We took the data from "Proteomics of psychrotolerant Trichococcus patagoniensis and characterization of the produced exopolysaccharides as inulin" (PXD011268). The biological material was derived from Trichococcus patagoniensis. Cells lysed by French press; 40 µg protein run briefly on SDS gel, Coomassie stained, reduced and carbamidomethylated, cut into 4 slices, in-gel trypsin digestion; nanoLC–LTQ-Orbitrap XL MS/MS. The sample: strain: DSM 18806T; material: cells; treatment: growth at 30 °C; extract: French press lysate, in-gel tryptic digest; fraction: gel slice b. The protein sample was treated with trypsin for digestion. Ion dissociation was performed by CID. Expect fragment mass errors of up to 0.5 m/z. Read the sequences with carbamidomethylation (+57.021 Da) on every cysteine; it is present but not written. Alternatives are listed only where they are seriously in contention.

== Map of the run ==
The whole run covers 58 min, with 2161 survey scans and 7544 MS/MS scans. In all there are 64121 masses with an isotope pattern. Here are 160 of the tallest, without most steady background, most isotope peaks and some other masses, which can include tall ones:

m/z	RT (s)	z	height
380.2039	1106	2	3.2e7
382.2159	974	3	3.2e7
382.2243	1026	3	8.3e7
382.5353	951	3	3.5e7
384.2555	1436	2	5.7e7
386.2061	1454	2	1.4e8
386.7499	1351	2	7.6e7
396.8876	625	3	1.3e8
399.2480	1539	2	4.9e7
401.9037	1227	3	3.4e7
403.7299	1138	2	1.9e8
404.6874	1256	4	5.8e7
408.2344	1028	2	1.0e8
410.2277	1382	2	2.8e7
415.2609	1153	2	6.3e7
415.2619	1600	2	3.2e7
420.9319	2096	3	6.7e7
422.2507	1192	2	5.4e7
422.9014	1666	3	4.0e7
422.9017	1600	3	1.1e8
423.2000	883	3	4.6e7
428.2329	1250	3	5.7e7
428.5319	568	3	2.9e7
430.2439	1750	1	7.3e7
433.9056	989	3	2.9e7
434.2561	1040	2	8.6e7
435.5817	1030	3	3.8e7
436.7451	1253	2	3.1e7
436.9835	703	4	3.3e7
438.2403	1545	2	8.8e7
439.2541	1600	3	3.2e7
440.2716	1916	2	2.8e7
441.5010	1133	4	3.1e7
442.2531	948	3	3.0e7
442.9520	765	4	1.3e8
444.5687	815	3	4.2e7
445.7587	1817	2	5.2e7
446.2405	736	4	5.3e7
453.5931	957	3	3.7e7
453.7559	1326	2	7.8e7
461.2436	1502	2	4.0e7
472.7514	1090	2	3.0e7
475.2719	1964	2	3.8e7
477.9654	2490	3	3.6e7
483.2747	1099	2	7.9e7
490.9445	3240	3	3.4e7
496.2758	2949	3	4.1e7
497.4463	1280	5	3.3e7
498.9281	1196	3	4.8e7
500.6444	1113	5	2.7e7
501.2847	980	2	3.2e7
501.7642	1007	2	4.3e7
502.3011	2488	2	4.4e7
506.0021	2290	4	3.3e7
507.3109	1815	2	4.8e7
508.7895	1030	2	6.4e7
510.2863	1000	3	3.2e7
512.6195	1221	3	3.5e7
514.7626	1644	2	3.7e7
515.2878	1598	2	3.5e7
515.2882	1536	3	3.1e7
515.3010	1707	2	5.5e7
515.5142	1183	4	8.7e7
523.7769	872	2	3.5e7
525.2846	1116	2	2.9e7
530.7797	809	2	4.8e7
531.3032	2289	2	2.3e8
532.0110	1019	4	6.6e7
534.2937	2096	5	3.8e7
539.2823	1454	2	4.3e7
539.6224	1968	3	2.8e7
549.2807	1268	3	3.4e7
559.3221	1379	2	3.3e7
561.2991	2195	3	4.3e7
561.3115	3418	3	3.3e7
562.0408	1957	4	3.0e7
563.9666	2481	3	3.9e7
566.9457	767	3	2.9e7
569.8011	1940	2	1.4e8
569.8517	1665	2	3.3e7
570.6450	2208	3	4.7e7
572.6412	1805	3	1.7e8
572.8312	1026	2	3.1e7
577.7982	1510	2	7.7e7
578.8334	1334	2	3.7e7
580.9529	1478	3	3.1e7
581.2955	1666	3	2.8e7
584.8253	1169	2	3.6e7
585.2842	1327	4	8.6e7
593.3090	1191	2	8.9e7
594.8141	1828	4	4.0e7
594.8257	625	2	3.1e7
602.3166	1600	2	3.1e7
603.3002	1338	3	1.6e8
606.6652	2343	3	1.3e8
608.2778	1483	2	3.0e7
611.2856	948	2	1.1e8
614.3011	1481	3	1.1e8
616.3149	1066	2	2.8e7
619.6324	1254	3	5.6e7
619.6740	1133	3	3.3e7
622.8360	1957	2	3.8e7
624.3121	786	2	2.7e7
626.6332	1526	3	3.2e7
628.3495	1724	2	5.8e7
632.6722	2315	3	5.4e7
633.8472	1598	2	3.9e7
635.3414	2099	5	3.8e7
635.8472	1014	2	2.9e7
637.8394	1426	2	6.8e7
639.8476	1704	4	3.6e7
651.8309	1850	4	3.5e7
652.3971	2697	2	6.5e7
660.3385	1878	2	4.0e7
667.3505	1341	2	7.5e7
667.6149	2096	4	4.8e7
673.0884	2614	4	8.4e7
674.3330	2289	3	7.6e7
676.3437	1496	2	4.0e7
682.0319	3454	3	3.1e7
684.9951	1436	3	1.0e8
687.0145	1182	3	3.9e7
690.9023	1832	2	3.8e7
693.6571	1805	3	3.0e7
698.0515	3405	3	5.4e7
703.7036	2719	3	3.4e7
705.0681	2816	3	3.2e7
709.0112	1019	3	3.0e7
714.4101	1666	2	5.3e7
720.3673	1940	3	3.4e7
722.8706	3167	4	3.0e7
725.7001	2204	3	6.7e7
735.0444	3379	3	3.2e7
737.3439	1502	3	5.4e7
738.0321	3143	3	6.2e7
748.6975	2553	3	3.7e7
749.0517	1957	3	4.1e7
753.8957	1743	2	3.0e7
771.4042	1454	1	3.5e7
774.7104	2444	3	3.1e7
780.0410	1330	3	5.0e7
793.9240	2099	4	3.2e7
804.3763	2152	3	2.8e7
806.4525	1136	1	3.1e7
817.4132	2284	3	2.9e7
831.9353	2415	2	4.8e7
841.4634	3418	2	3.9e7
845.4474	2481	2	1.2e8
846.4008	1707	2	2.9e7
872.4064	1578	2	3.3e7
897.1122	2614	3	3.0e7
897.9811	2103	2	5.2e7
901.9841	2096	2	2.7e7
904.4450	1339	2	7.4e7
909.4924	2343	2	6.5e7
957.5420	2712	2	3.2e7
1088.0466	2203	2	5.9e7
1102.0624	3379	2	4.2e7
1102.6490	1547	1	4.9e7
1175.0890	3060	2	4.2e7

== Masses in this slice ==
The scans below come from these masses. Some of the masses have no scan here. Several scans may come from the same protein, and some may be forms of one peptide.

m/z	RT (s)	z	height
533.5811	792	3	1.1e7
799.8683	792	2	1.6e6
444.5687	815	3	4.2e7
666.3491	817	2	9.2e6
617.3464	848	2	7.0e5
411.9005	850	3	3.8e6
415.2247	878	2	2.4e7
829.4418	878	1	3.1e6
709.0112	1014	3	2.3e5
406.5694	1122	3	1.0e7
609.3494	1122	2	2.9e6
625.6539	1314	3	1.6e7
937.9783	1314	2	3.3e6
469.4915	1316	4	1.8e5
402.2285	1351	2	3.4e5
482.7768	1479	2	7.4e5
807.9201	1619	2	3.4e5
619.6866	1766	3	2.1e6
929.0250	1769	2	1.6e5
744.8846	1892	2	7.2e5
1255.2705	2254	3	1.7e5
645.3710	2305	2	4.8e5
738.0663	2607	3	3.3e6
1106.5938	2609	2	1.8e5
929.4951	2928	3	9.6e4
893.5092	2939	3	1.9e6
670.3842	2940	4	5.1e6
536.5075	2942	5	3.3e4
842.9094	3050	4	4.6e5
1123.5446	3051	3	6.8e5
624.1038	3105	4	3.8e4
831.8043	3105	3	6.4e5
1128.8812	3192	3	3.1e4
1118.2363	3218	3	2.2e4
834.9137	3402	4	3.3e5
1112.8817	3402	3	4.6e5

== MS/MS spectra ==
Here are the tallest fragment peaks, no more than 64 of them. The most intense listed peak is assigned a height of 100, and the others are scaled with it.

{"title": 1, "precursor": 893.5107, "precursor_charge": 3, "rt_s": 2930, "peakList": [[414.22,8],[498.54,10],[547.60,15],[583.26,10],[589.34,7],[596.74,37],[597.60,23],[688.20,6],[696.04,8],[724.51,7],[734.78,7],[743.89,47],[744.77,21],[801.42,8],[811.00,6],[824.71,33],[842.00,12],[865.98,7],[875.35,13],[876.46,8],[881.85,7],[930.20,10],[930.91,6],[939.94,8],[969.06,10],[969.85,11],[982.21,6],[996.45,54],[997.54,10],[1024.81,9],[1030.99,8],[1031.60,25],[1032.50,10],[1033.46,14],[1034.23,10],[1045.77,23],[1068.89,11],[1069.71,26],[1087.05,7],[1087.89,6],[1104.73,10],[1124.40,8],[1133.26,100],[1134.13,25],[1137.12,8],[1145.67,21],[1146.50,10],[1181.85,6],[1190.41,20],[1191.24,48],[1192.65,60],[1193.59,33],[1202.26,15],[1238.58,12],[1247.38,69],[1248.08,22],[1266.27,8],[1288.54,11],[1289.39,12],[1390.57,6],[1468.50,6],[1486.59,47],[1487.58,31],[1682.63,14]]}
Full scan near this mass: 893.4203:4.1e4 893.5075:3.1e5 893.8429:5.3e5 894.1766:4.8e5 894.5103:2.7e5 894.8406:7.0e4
Interpreted peaks: y5 (589.34), y6 +V (688.20), y7 +L (801.42), y9 +TE (1031.60), y12 +GSL (1288.54), y14 +PT (1486.59), y14++ (743.89), y16 +PV (1682.63), y16++ (842.00), y18++ +RV (969.85), y19++ +Q (1033.46), y20++ +A (1068.89), y21++ +A (1104.73), y22++ +G (1133.26), y23++ +D (1190.41), y24++ +L (1247.38), b4 (414.22), b10 (996.45), b11++ +P (547.60), b12 +V (1192.65), b12++ (596.74), b14 +PT (1390.57), b14++ (696.04), b15++ +G (724.51), b17++ +SL (824.71), b18++ +T (875.35), b19++ +E (939.94), b21++ +LV (1045.77), b23++ +TV (1145.67), b24++ +L (1202.26), y14-H2O++ (734.78), b18-H2O++ (865.98), b22-H2O++ (1087.05), b23-NH3++ or b23-H2O++ (1137.12), b10 M+1 (997.54), y9 M+1 (1032.50), b12 M+1 (1193.59), y14 M+1 (1487.58)
Interpretation: GKLDGAAQRVPVPTGSLTELVTVLEK (prob. 0.99)

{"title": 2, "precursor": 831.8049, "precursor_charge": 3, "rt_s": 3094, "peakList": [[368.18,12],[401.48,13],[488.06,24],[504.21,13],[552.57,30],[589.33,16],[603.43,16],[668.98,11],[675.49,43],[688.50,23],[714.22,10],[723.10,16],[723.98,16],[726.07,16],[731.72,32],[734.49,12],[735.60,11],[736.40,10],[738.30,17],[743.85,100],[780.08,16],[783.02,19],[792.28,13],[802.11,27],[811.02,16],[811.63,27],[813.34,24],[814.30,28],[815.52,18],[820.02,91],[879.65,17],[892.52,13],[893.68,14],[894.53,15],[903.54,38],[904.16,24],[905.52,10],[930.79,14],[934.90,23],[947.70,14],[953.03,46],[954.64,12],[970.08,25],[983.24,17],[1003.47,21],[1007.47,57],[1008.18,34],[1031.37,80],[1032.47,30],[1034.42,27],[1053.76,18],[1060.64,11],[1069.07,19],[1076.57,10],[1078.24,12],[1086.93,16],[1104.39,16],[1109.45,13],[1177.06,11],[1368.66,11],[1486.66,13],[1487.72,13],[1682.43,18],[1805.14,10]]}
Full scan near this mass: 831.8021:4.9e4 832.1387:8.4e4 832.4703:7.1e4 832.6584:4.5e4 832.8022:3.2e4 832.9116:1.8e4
Relative to scan 1, the neutral mass is about 185.12 Da lighter. Shared peaks include that scan's y5, y6, y9, y14, y14++ and y20++. Shifted by that mass, divided by the ion's charge: that scan's b12 to 1007.47 (b10 here), b12++ to 504.21 (b10++ here), b14++ to 603.43 (b12++ here), b17++ to 731.72 (b15++ here), b21++ to 953.03 (b19++ here).
Interpreted peaks: y4 (488.06), y5 +T (589.33), y6 +V (688.50), y7++ +L (401.48), y9 +TE (1031.37), y14 (1486.66), y14++ (743.85), y20++ (1069.07), b10 (1007.47), b10++ (504.21), b11++ +P (552.57), b12++ +T (603.43), b14++ +GS (675.49), b15++ +L (731.72), b18++ +TEL (903.54), b19++ +V (953.03), b20++ +T (1003.47), b22++ +VL (1109.45), b18-H2O++ (894.53), a11 (1076.57), b11 or y21++ (1104.39), y9 M+1 (1032.47), y14 M+1 (1487.72)
Interpretation: LDGAAQRVPVPTGSLTELVTVLEK (prob. 0.99)

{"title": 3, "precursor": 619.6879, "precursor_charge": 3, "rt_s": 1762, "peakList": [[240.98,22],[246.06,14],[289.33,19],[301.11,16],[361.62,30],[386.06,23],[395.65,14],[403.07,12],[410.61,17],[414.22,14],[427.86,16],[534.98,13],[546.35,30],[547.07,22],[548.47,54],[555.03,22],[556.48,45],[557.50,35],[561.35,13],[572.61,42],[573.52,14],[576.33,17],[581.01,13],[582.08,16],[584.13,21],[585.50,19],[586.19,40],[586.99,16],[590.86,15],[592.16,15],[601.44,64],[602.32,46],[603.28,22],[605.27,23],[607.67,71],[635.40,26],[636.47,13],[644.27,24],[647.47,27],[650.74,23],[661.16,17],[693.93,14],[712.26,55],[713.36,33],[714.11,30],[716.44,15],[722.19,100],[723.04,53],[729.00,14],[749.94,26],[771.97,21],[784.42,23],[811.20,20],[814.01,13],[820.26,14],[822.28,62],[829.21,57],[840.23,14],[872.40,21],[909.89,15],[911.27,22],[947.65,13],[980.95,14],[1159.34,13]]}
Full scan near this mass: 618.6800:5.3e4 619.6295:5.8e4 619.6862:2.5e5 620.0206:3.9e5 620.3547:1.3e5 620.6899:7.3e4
Interpreted peaks: y5 (647.47), y9 (947.65), y12++ +IKV (644.27), y13++ +V (693.93), y14++ +G (722.19), y15++ +V (771.97), y17++ +GG (829.21), b5 (414.22), y18++ or y8-H2O (872.40)
Interpretation: LSGGVGVIKVGAATETELR (prob. 0.99)

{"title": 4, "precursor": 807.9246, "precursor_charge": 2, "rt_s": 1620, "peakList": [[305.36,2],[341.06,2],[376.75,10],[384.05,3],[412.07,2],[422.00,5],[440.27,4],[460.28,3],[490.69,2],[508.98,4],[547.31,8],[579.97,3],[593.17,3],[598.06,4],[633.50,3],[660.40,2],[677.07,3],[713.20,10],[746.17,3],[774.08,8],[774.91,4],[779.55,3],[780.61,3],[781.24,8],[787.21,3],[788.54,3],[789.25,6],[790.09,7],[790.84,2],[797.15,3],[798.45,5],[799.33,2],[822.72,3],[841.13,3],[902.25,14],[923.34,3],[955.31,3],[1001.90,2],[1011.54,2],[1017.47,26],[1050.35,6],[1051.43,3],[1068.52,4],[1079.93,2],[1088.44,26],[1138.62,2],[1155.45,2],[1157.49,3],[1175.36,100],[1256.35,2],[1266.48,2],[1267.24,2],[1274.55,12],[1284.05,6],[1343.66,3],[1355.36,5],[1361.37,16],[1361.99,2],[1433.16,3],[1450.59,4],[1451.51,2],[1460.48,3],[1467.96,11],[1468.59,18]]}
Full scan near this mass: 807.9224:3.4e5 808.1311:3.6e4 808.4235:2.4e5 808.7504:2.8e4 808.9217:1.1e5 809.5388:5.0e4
Interpreted peaks: y4 (460.28), y5 +S (547.31), y6 +L (660.40), y7 +N (774.08), y8 +Q (902.25), y9 +D (1017.47), y10 +A (1088.44), y11 +S (1175.36), y12 +V (1274.55), y13 +S (1361.37), y14 +V (1460.48), b4 (341.06), b5 +V (440.27), b7 +SA (598.06), b8 +D (713.20), b9 +Q (841.13), b10 +N (955.31), b11 +L (1068.52), b12 +S (1155.45), b14 +EA (1355.36), b15 +I (1468.59), y11-H2O (1157.49), y13-H2O (1343.66), b5-H2O (422.00), b11-H2O (1050.35), b13-H2O (1266.48), b15-H2O (1450.59), y7 M+1 (774.91)
Interpretation: GPVSVSADQNLSEAIK (prob. 0.99)

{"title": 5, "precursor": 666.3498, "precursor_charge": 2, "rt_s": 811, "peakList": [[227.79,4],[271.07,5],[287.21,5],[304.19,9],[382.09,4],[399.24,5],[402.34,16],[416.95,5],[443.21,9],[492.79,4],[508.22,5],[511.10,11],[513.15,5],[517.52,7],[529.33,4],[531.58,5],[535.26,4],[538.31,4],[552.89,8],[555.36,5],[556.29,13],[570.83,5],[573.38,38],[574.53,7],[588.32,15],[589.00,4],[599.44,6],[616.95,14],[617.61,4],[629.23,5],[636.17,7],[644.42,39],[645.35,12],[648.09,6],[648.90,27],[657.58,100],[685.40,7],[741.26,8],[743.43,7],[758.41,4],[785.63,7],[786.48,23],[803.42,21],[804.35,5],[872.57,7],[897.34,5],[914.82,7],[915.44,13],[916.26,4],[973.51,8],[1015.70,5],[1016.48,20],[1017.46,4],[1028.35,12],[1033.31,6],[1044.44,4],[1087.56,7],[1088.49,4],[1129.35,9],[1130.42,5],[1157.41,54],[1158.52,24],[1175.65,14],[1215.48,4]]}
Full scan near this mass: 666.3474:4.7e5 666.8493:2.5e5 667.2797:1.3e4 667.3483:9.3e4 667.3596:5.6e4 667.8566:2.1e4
Interpreted peaks: y2 +ER (304.19), y4 +LR (573.38), y6 +TE (803.42), y6++ (402.34), y9++ +ATE (552.89), y10 +A (1175.65), y10++ (588.32), y11++ +G (616.95), b6 (529.33), b9 +TEL (872.57), b11 +RE (1157.41), y2-NH3 (287.21), y3-NH3 (443.21), y4-H2O (555.36), y4-NH3 (556.29), y5-NH3 (685.40), y6-NH3 (786.48), y7-NH3 (915.44), y8-NH3 (1016.48), y9-NH3 (1087.56), b8-H2O (741.26), prec-H2O++ (657.58), y4 M+1 (574.53), y6 M+1 (804.35), y7-NH3 M+1 (916.26), y8-NH3 M+1 (1017.46), y9-NH3 M+1 (1088.49), b11 M+1 (1158.52)
Interpretation: VGAATETELRER (prob. 0.99)

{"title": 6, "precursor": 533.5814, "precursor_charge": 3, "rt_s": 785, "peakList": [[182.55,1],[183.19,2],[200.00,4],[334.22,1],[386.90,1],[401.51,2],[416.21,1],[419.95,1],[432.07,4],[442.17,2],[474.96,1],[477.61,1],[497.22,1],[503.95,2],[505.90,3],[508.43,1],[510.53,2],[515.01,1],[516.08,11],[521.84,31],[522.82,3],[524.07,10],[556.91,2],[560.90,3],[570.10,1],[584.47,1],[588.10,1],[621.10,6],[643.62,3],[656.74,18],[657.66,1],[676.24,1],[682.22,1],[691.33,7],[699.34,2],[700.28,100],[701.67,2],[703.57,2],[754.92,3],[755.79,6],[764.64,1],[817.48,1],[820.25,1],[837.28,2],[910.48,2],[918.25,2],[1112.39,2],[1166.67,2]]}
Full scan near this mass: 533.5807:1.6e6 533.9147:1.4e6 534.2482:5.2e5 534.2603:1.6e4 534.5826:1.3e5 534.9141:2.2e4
Interpreted peaks: y3 +REK (432.07), y9 (1112.39), y9++ (556.91), y10++ +E (621.10), y11++ +A (656.74), y12++ +S (700.28), b2 +AQ (200.00), y12-H2O++ (691.33)
Interpretation: AQSAETTSEFDREK (prob. 0.99)

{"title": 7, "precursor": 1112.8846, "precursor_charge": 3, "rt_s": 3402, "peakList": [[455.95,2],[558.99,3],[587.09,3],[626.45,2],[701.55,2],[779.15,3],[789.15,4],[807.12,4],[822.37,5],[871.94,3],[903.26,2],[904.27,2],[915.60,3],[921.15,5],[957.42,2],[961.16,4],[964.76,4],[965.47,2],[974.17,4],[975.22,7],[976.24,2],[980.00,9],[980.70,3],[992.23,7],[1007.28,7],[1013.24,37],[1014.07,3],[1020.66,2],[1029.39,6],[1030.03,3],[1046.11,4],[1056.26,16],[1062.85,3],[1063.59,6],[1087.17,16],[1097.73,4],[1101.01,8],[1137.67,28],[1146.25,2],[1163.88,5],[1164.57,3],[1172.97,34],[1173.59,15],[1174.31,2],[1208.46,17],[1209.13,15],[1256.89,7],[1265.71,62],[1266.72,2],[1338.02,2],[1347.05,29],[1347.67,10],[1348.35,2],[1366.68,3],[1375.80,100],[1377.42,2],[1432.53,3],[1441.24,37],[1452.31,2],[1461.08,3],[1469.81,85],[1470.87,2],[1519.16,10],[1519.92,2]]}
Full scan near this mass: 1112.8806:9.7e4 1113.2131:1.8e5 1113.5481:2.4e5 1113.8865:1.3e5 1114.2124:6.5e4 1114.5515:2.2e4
Interpreted peaks: y15++ (822.37), y16++ +V (871.94), y17++ +W (964.76), y18++ +E (1029.39), y19++ +D (1087.17), y20++ +T (1137.67), y21++ +A (1172.97), y22++ +A (1208.46), y23++ +N (1265.71), y24++ +Y (1347.05), y25++ +G (1375.80), y26++ +M (1441.24), y27++ +G (1469.81), y27+++ (980.00), y28++ +V (1519.16), y28+++ (1013.24), y29+++ +E (1056.26), b5 (455.95), b6 +M (587.09), b8 +GY (807.12), b9 +N (921.15), b10 +A (992.23), b9-H2O (903.26), b10-NH3 (975.22), b10-NH3 M+1 (976.24)
Interpretation: GLEVGMGYNAATDEWVNMIEAGIVDPTKVTR (prob. 0.99)

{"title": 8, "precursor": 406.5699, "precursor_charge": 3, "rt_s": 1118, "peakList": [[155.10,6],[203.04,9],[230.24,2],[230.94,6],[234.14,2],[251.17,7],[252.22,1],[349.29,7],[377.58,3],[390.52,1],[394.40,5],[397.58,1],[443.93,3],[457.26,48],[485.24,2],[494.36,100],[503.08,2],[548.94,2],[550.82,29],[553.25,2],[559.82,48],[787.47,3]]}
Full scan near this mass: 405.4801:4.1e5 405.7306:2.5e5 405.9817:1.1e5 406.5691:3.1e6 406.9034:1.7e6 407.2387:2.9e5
Interpreted peaks: y7 (787.47), y7++ (394.40), y8++ +V (443.93), y9++ +T (494.36), y10++ +M (559.82), b2 +VM (230.94), y9-H2O++ (485.24), y10-H2O++ (550.82), a2 (203.04)
Interpretation: VMTVGDKQLVK (prob. 0.90)

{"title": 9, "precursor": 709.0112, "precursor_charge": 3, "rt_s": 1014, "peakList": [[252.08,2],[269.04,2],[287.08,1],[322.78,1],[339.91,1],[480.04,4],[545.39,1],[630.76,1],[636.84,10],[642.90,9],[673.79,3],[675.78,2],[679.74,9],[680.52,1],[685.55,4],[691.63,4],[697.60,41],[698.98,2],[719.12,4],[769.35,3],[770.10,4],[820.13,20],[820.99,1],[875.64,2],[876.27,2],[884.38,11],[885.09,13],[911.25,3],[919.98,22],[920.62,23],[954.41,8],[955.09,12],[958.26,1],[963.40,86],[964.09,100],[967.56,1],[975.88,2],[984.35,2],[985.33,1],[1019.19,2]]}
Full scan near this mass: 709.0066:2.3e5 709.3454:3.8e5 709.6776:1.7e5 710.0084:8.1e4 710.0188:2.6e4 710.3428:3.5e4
Relative to scan 6, the neutral mass is about 526.29 Da heavier. Shifted by that mass, divided by the ion's charge: that scan's y9++ to 820.13 (y13++ here), y10++ to 884.38 (y14++ here), y11++ to 919.98 (y15++ here), y12++ to 963.40 (y16++ here).
Interpreted peaks: y10++ (675.78), y11++ +S (719.12), y12++ +T (769.35), y13++ +T (820.13), y14++ +E (884.38), y15++ +A (919.98), y16++ +S (963.40), y16+++ (642.90), y17+++ +Q (685.55), y16-H2O++ (954.41), y16-H2O+++ (636.84), y17-H2O+++ or y17-NH3+++ (679.74)
Interpretation: AQSAETTSEFDREKLQER (prob. 0.99)

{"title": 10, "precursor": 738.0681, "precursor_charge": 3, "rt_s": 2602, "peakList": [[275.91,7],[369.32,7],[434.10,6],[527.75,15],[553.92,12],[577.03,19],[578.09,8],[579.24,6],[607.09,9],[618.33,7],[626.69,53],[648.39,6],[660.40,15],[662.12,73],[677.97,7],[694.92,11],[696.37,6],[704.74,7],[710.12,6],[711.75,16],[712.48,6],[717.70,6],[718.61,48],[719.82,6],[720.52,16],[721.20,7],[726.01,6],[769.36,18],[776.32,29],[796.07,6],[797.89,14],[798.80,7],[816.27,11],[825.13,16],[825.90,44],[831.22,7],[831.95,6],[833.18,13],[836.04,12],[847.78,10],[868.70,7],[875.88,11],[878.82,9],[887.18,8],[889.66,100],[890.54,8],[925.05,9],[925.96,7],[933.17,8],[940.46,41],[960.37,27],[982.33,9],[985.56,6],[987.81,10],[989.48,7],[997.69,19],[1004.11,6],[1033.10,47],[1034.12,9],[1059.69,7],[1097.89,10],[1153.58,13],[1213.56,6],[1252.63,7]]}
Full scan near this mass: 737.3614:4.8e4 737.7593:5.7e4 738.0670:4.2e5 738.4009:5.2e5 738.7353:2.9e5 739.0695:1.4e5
Interpreted peaks: y4 (434.10), y6 +DL (662.12), y7 +N (776.32), y9 +AI (960.37), y10 +V (1059.69), b9++ (527.75), b10 +V (1153.58), b11 +V (1252.63), b11++ (626.69), b13++ +AI (718.61), b17++ (940.46), y14-H2O++ (720.52), y8 or b16++ (889.66)
Interpretation: RIQEVEGIEVVAINDLTDAK (prob. 0.99)

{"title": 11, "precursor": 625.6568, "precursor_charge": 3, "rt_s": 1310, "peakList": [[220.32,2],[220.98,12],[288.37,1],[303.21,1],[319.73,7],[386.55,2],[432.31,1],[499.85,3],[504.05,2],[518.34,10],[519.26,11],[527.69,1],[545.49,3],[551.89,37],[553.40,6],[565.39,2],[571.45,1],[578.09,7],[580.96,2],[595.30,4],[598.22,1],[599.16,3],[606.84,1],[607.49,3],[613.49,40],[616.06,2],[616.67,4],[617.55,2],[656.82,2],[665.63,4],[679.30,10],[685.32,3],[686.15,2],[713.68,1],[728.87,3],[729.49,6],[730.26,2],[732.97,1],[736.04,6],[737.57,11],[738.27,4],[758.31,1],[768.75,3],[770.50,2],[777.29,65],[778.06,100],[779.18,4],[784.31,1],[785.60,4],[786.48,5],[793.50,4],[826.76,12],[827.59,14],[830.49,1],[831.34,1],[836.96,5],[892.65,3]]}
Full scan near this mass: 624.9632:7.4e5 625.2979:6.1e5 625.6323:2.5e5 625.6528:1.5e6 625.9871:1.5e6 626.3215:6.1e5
Interpreted peaks: y4 (545.49), y13++ (679.30), y14++ +I (736.04), y15++ +T (786.48), y16++ +T (836.96), b5 (518.34)
Interpretation: DSTTIVEGAGEKAAIEQR (prob. 0.99)

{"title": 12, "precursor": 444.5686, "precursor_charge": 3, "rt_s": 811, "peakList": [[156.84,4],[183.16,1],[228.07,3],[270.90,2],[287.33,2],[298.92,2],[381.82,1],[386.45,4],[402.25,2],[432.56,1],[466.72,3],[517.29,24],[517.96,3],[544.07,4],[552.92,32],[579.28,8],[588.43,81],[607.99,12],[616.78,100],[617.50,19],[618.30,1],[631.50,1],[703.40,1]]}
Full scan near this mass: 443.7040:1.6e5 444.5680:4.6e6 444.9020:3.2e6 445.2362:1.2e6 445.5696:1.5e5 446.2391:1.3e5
Same neutral mass as scan 5, at another charge and at about the same time. The peaks in common include that scan's y9++, y10++ and y11++.
Interpreted peaks: y7++ (466.72), y8++ +T (517.29), y9++ +A (552.92), y10++ +A (588.43), y11++ +G (616.78), b3 +VGA (228.07), b4 +A (298.92), a4 (270.90), b11++ or y10-H2O++ (579.28), y11-H2O++ or y11-NH3++ (607.99)
Interpretation: VGAATETELRER (prob. 0.99)

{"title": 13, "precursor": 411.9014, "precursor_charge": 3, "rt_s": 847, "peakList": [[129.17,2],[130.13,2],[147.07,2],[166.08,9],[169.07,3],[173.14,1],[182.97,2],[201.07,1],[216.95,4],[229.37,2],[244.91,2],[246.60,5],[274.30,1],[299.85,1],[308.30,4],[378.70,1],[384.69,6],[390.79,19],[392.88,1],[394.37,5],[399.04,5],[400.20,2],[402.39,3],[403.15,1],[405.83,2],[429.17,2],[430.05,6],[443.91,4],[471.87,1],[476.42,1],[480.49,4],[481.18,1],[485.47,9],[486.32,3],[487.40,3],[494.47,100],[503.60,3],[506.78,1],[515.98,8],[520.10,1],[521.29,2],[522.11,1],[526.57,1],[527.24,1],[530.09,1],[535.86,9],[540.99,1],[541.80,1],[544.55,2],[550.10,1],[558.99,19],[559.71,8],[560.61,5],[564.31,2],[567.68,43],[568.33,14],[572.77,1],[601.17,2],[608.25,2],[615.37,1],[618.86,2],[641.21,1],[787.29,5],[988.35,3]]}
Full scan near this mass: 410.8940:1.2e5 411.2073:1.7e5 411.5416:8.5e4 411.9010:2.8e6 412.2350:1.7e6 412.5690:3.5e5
Relative to scan 8, the neutral mass is about 15.99 Da heavier. Recurring here: scan 8's y7, y7++, y8++ and y9++. Shifted by that mass, divided by the ion's charge: scan 8's y10++ to 567.68.
Interpreted peaks: y1 +K (147.07), y5++ (308.30), y7 +GD (787.29), y7++ (394.37), y8++ +V (443.91), y9++ +T (494.47), y10++ +M[+15.9949] (567.68), b9 (988.35), y10-H2O++ or y10-NH3++ (558.99)
Interpretation: VM[+15.9949]TVGDKQLVK (prob. 0.99)

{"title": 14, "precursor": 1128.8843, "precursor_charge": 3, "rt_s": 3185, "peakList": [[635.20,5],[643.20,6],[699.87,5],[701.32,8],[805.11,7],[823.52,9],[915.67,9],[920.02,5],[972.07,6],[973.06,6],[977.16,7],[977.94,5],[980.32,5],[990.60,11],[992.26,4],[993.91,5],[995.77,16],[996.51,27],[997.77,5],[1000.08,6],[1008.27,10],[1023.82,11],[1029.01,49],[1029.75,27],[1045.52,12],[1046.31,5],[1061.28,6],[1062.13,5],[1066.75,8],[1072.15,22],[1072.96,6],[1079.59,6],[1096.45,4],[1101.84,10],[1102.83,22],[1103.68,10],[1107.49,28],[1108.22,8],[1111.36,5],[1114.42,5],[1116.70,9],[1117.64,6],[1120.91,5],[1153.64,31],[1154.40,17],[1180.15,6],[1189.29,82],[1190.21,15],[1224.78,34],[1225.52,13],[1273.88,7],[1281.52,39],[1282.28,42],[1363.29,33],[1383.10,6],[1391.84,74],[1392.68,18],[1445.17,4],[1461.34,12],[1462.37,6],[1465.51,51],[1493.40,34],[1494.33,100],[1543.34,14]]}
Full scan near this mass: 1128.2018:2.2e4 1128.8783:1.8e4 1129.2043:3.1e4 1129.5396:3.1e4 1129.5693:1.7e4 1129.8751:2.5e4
Compared with scan 7, the neutral mass is about 48.00 Da heavier. Moved by the same mass, divided by the ion's charge: scan 7's y26++ to 1465.51, y27++ to 1493.40, y28++ to 1543.34.
Interpreted peaks: y6 (701.32), y8 +VD (915.67), y13++ (699.87), y18++ (1045.52), y19++ +D (1102.83), y20++ +T (1153.64), y21++ +A (1189.29), y22++ +A (1224.78), y23++ +N (1281.52), y24++ +Y (1363.29), y25++ +G (1391.84), y26++ +M[+15.9949] (1465.51), y27++ +G (1493.40), y27+++ (996.51), y28++ +V (1543.34), b8 (823.52), b10 +NA (1008.27), b11 +A (1079.59), b18++ (993.91)
Interpretation: GLEVGM[+15.9949]GYNAATDEWVNM[+31.9898]IEAGIVDPTKVTR (prob. 0.50); else GLEVGM[+15.9949]GYNAATDEW[+31.9898]VNMIEAGIVDPTKVTR (prob. 0.35)

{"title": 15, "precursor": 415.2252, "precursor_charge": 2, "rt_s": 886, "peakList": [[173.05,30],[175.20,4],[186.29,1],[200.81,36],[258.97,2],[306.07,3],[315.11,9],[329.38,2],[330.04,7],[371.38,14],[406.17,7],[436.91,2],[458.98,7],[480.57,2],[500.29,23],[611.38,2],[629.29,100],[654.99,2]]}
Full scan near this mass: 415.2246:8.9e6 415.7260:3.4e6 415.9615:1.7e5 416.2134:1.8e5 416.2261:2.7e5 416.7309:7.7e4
Interpreted peaks: y1 +R (175.20), y3 +PV (371.38), y4 +E (500.29), y5 +E (629.29), y5++ (315.11), b2 +SL (200.81), b3 +E (330.04), b4 +E (458.98), y5-H2O++ (306.07), a2 (173.05), prec-H2O++ (406.17)
Interpretation: SLEEPVR (prob. 0.98)

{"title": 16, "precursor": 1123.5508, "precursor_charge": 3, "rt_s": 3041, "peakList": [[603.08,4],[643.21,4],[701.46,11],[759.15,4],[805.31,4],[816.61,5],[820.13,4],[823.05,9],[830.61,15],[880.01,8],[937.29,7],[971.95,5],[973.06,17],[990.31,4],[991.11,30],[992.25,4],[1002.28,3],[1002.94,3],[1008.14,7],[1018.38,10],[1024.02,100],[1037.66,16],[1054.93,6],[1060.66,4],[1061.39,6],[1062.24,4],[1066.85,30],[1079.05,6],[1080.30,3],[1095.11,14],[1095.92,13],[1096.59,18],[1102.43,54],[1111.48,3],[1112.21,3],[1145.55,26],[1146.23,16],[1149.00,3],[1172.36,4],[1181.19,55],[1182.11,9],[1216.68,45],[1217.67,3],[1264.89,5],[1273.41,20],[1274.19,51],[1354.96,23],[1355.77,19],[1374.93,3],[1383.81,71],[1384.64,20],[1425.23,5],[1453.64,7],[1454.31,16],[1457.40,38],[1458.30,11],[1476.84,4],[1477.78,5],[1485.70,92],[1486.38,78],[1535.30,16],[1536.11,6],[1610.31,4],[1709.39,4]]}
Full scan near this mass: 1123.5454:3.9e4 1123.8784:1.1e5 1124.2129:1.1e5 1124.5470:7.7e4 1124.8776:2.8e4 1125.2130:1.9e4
Against scan 7, this peptide measures about 32.00 Da heavier. Moved by the same mass, divided by the ion's charge: scan 7's y26++ to 1457.40, y27++ to 1485.70, y27+++ to 991.11, y28++ to 1535.30, y28+++ to 1024.02.
Interpreted peaks: y6 (701.46), y7 +D (816.61), y15++ (830.61), y16++ +V (880.01), y17++ +W (973.06), y18++ +E (1037.66), y19++ +D (1095.11), y20++ +T (1145.55), y21++ +A (1181.19), y22++ +A (1216.68), y23++ +N (1273.41), y24++ +Y (1354.96), y25++ +G (1383.81), y26++ +M[+15.9949] (1457.40), y26+++ (971.95), y27++ +G (1485.70), y27+++ (991.11), y28++ +V (1535.30), y28+++ (1024.02), y29+++ +E (1066.85), b6 (603.08), b9 +GYN (937.29), y27-H2O++ (1476.84), b8-H2O (805.31)
Interpretation: GLEVGM[+15.9949]GYNAATDEWVNM[+15.9949]IEAGIVDPTKVTR (prob. 0.99)

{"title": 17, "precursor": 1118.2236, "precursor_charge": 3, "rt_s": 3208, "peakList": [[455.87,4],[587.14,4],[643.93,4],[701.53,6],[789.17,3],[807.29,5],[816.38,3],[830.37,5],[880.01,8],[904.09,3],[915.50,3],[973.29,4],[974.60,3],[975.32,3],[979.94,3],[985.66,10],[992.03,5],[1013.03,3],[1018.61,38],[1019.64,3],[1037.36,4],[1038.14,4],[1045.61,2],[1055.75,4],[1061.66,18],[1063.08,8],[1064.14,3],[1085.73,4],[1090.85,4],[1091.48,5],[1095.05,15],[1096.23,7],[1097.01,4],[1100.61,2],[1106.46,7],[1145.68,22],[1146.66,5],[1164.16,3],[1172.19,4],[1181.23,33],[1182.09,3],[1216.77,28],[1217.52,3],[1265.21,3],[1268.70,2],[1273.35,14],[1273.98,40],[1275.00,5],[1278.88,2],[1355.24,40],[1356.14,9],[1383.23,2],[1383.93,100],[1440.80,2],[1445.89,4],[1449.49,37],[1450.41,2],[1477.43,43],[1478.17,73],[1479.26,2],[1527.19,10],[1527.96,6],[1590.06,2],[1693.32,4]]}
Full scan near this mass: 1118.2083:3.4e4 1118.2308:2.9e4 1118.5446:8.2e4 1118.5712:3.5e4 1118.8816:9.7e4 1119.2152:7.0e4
Relative to scan 16, the neutral mass is about 15.98 Da lighter. Recurring here: scan 16's y16++, y18++, y19++, y20++, y21++, y22++, y24++ and y25++. Shifted by that mass, divided by the ion's charge: that scan's y26++ to 1449.49, y27++ to 1478.17, y27+++ to 985.66, y28++ to 1527.19, y28+++ to 1018.61.
Interpreted peaks: y15++ (830.37), y16++ +V (880.01), y18++ +EW (1037.36), y19++ +D (1095.05), y20++ +T (1145.68), y21++ +A (1181.23), y22++ +A (1216.77), y23++ +N (1273.98), y24++ +Y (1355.24), y25++ +G (1383.93), y26++ +M (1449.49), y27++ +G (1478.17), y27+++ (985.66), y28++ +V (1527.19), y28+++ (1018.61), y29+++ +E (1061.66), b5 (455.87), b7 +MG (643.93), b10 +YNA (992.03), b11 +A (1063.08), b12 +T (1164.16), b16 (1693.32), b11 M+1 (1064.14)
Interpretation: GLEVGMGYNAATDEWVNM[+15.9949]IEAGIVDPTKVTR (prob. 0.90)

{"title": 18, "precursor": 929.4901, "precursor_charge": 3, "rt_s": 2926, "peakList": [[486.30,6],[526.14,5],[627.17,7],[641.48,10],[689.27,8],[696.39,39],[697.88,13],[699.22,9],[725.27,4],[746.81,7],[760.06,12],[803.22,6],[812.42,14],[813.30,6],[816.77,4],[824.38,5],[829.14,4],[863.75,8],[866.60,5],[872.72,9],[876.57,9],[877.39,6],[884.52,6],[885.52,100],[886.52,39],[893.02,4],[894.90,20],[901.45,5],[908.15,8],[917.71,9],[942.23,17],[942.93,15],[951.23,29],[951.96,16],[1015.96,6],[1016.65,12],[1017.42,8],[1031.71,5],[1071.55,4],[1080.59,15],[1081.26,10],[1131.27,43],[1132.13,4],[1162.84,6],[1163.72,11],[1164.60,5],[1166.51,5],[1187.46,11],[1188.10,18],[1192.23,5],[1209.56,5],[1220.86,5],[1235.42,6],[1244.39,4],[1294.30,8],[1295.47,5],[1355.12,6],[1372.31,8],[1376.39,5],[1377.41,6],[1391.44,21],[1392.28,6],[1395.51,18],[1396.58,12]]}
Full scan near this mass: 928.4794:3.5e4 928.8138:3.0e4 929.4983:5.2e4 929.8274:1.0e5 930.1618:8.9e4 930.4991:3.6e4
Interpreted peaks: y7 (689.27), y9 +PV (885.52), y10 +M (1016.65), y11 +F (1163.72), y13++ +PM (696.39), y16++ +FQT (884.52), y20++ (1080.59), y21++ +T (1131.27), y22++ +I (1188.10), y23++ +I (1244.39), b5 (526.14), b6 +T (627.17), b11 (1166.51), b13 +QT (1395.51), b15++ +PM (812.42), b17++ +FM (951.96), b23++ (1220.86), b17-NH3++ or b17-H2O++ (942.93), y9 M+1 (886.52), y11 M+1 (1164.60), b13 M+1 (1396.58)
Interpretation: LGEIITPHGTFQTPMFMPVGTLATVK (prob. 0.99)

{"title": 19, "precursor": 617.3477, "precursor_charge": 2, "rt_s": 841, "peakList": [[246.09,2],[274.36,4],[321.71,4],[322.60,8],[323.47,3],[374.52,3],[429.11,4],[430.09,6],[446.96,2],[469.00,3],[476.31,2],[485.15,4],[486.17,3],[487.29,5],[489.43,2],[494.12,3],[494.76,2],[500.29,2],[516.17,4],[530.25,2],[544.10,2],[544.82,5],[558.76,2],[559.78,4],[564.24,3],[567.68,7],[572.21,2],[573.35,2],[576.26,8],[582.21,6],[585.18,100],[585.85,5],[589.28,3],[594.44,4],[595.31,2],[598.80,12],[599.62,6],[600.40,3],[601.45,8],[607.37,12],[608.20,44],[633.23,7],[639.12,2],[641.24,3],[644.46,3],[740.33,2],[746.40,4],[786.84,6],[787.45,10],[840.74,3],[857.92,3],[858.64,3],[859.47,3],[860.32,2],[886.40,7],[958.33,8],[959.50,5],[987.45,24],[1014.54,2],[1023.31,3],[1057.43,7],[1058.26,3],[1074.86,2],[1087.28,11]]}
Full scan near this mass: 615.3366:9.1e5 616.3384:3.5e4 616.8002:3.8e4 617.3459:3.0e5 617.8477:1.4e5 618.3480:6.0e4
Interpreted peaks: y2 +VK (246.09), y4 +QL (487.29), y7 +GDK (787.45), y8 +V (886.40), y9 +T (987.45), b10 (1087.28), b4-H2O (429.11), prec-H2O++ (608.20)
Interpretation: VM[+15.9949]TVGDKQLVK (prob. 0.99)

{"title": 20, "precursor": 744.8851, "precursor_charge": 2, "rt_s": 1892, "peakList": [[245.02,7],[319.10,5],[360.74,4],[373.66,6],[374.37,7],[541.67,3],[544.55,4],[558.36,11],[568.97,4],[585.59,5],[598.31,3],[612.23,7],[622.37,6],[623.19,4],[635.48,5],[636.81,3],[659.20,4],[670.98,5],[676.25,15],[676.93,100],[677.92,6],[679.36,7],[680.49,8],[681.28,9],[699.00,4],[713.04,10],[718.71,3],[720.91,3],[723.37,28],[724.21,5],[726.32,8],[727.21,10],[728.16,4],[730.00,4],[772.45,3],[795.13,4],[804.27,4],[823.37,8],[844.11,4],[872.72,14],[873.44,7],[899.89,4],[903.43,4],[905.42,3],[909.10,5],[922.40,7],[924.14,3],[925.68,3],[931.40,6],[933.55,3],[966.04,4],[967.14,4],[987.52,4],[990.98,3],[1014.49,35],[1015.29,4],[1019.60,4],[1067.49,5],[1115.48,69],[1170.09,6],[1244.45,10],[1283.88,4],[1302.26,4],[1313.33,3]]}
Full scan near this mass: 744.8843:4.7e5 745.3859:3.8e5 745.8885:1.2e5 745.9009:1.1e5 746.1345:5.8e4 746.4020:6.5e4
Interpreted peaks: y3 +DGK (319.10), y9 (931.40), y11 +PS (1115.48), y12 +E (1244.45), y13++ +I (679.36), b2 +MI (245.02), b5 or y11++ (558.36)
Interpretation: MIEPSSGEILIDGK (prob. 0.90)

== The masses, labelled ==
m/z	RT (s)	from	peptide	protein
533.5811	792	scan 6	AQSAETTSEFDREK	groEL
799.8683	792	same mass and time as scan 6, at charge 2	AQSAETTSEFDREK	groEL
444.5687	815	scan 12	VGAATETELRER	groEL
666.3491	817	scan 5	VGAATETELRER	groEL
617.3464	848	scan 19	VM[+15.9949]TVGDKQLVK	Glyceraldehyde-3-phosphate dehydrogenase (A0A2T5IN64)
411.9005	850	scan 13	VM[+15.9949]TVGDKQLVK	Glyceraldehyde-3-phosphate dehydrogenase (A0A2T5IN64)
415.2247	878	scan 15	SLEEPVR	groEL
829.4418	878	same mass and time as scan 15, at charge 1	SLEEPVR	groEL
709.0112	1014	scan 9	AQSAETTSEFDREKLQER	groEL
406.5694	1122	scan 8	VMTVGDKQLVK	Glyceraldehyde-3-phosphate dehydrogenase (A0A2T5IN64)
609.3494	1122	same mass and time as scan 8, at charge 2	VMTVGDKQLVK	Glyceraldehyde-3-phosphate dehydrogenase (A0A2T5IN64)
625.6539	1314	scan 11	DSTTIVEGAGEKAAIEQR	groEL
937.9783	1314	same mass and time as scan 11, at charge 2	DSTTIVEGAGEKAAIEQR	groEL
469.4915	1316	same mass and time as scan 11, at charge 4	DSTTIVEGAGEKAAIEQR	groEL
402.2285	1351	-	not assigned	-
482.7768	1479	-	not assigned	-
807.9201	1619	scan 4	GPVSVSADQNLSEAIK	Quaternary amine transport ATP-binding protein (A0A2T5IMD6)
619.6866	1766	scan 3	LSGGVGVIKVGAATETELR	groEL
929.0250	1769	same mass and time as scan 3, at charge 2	LSGGVGVIKVGAATETELR	groEL
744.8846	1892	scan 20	MIEPSSGEILIDGK	Quaternary amine transport ATP-binding protein (A0A2T5IMD6)
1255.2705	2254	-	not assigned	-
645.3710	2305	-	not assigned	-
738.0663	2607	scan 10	RIQEVEGIEVVAINDLTDAK	Glyceraldehyde-3-phosphate dehydrogenase (A0A2T5IN64)
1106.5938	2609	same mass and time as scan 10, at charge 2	RIQEVEGIEVVAINDLTDAK	Glyceraldehyde-3-phosphate dehydrogenase (A0A2T5IN64)
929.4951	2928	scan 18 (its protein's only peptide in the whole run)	LGEIITPHGTFQTPMFMPVGTLATVK	tgt (rests on one peptide)
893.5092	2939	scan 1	GKLDGAAQRVPVPTGSLTELVTVLEK	Glyceraldehyde-3-phosphate dehydrogenase (A0A2T5IN64)
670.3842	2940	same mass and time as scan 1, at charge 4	GKLDGAAQRVPVPTGSLTELVTVLEK	Glyceraldehyde-3-phosphate dehydrogenase (A0A2T5IN64)
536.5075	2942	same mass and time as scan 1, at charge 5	GKLDGAAQRVPVPTGSLTELVTVLEK	Glyceraldehyde-3-phosphate dehydrogenase (A0A2T5IN64)
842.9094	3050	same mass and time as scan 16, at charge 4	GLEVGM[+15.9949]GYNAATDEWVNM[+15.9949]IEAGIVDPTKVTR	groEL
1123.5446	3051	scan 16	GLEVGM[+15.9949]GYNAATDEWVNM[+15.9949]IEAGIVDPTKVTR	groEL
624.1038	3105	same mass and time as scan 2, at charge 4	LDGAAQRVPVPTGSLTELVTVLEK	Glyceraldehyde-3-phosphate dehydrogenase (A0A2T5IN64)
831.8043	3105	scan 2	LDGAAQRVPVPTGSLTELVTVLEK	Glyceraldehyde-3-phosphate dehydrogenase (A0A2T5IN64)
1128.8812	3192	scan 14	GLEVGM[+15.9949]GYNAATDEWVNM[+31.9898]IEAGIVDPTKVTR (site uncertain)	groEL
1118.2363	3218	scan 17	GLEVGMGYNAATDEWVNM[+15.9949]IEAGIVDPTKVTR	groEL
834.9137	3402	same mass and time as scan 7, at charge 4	GLEVGMGYNAATDEWVNMIEAGIVDPTKVTR	groEL
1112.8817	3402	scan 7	GLEVGMGYNAATDEWVNMIEAGIVDPTKVTR	groEL

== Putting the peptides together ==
- Scans 1, 2, 8, 10, 13 and 19: 4 peptides of Glyceraldehyde-3-phosphate dehydrogenase (C8U37_105161, A0A2T5IN64). These scans cover residues 20-39, 226-251 and 298-308 of its 333 residues.
- Scans 3, 5, 6, 7, 9, 11, 12, 14, 15, 16 and 17: 7 peptides of Chaperonin GroEL (groEL, A0A2T5I8C0). These scans cover residues 326-343, 349-366, 370-390, 443-449 and 468-498 of its 537 residues.
- Scans 4 and 20: 2 peptides of Quaternary amine transport ATP-binding protein (C8U37_106125, A0A2T5IMD6). These scans cover residues 51-64 and 258-273 of its 393 residues.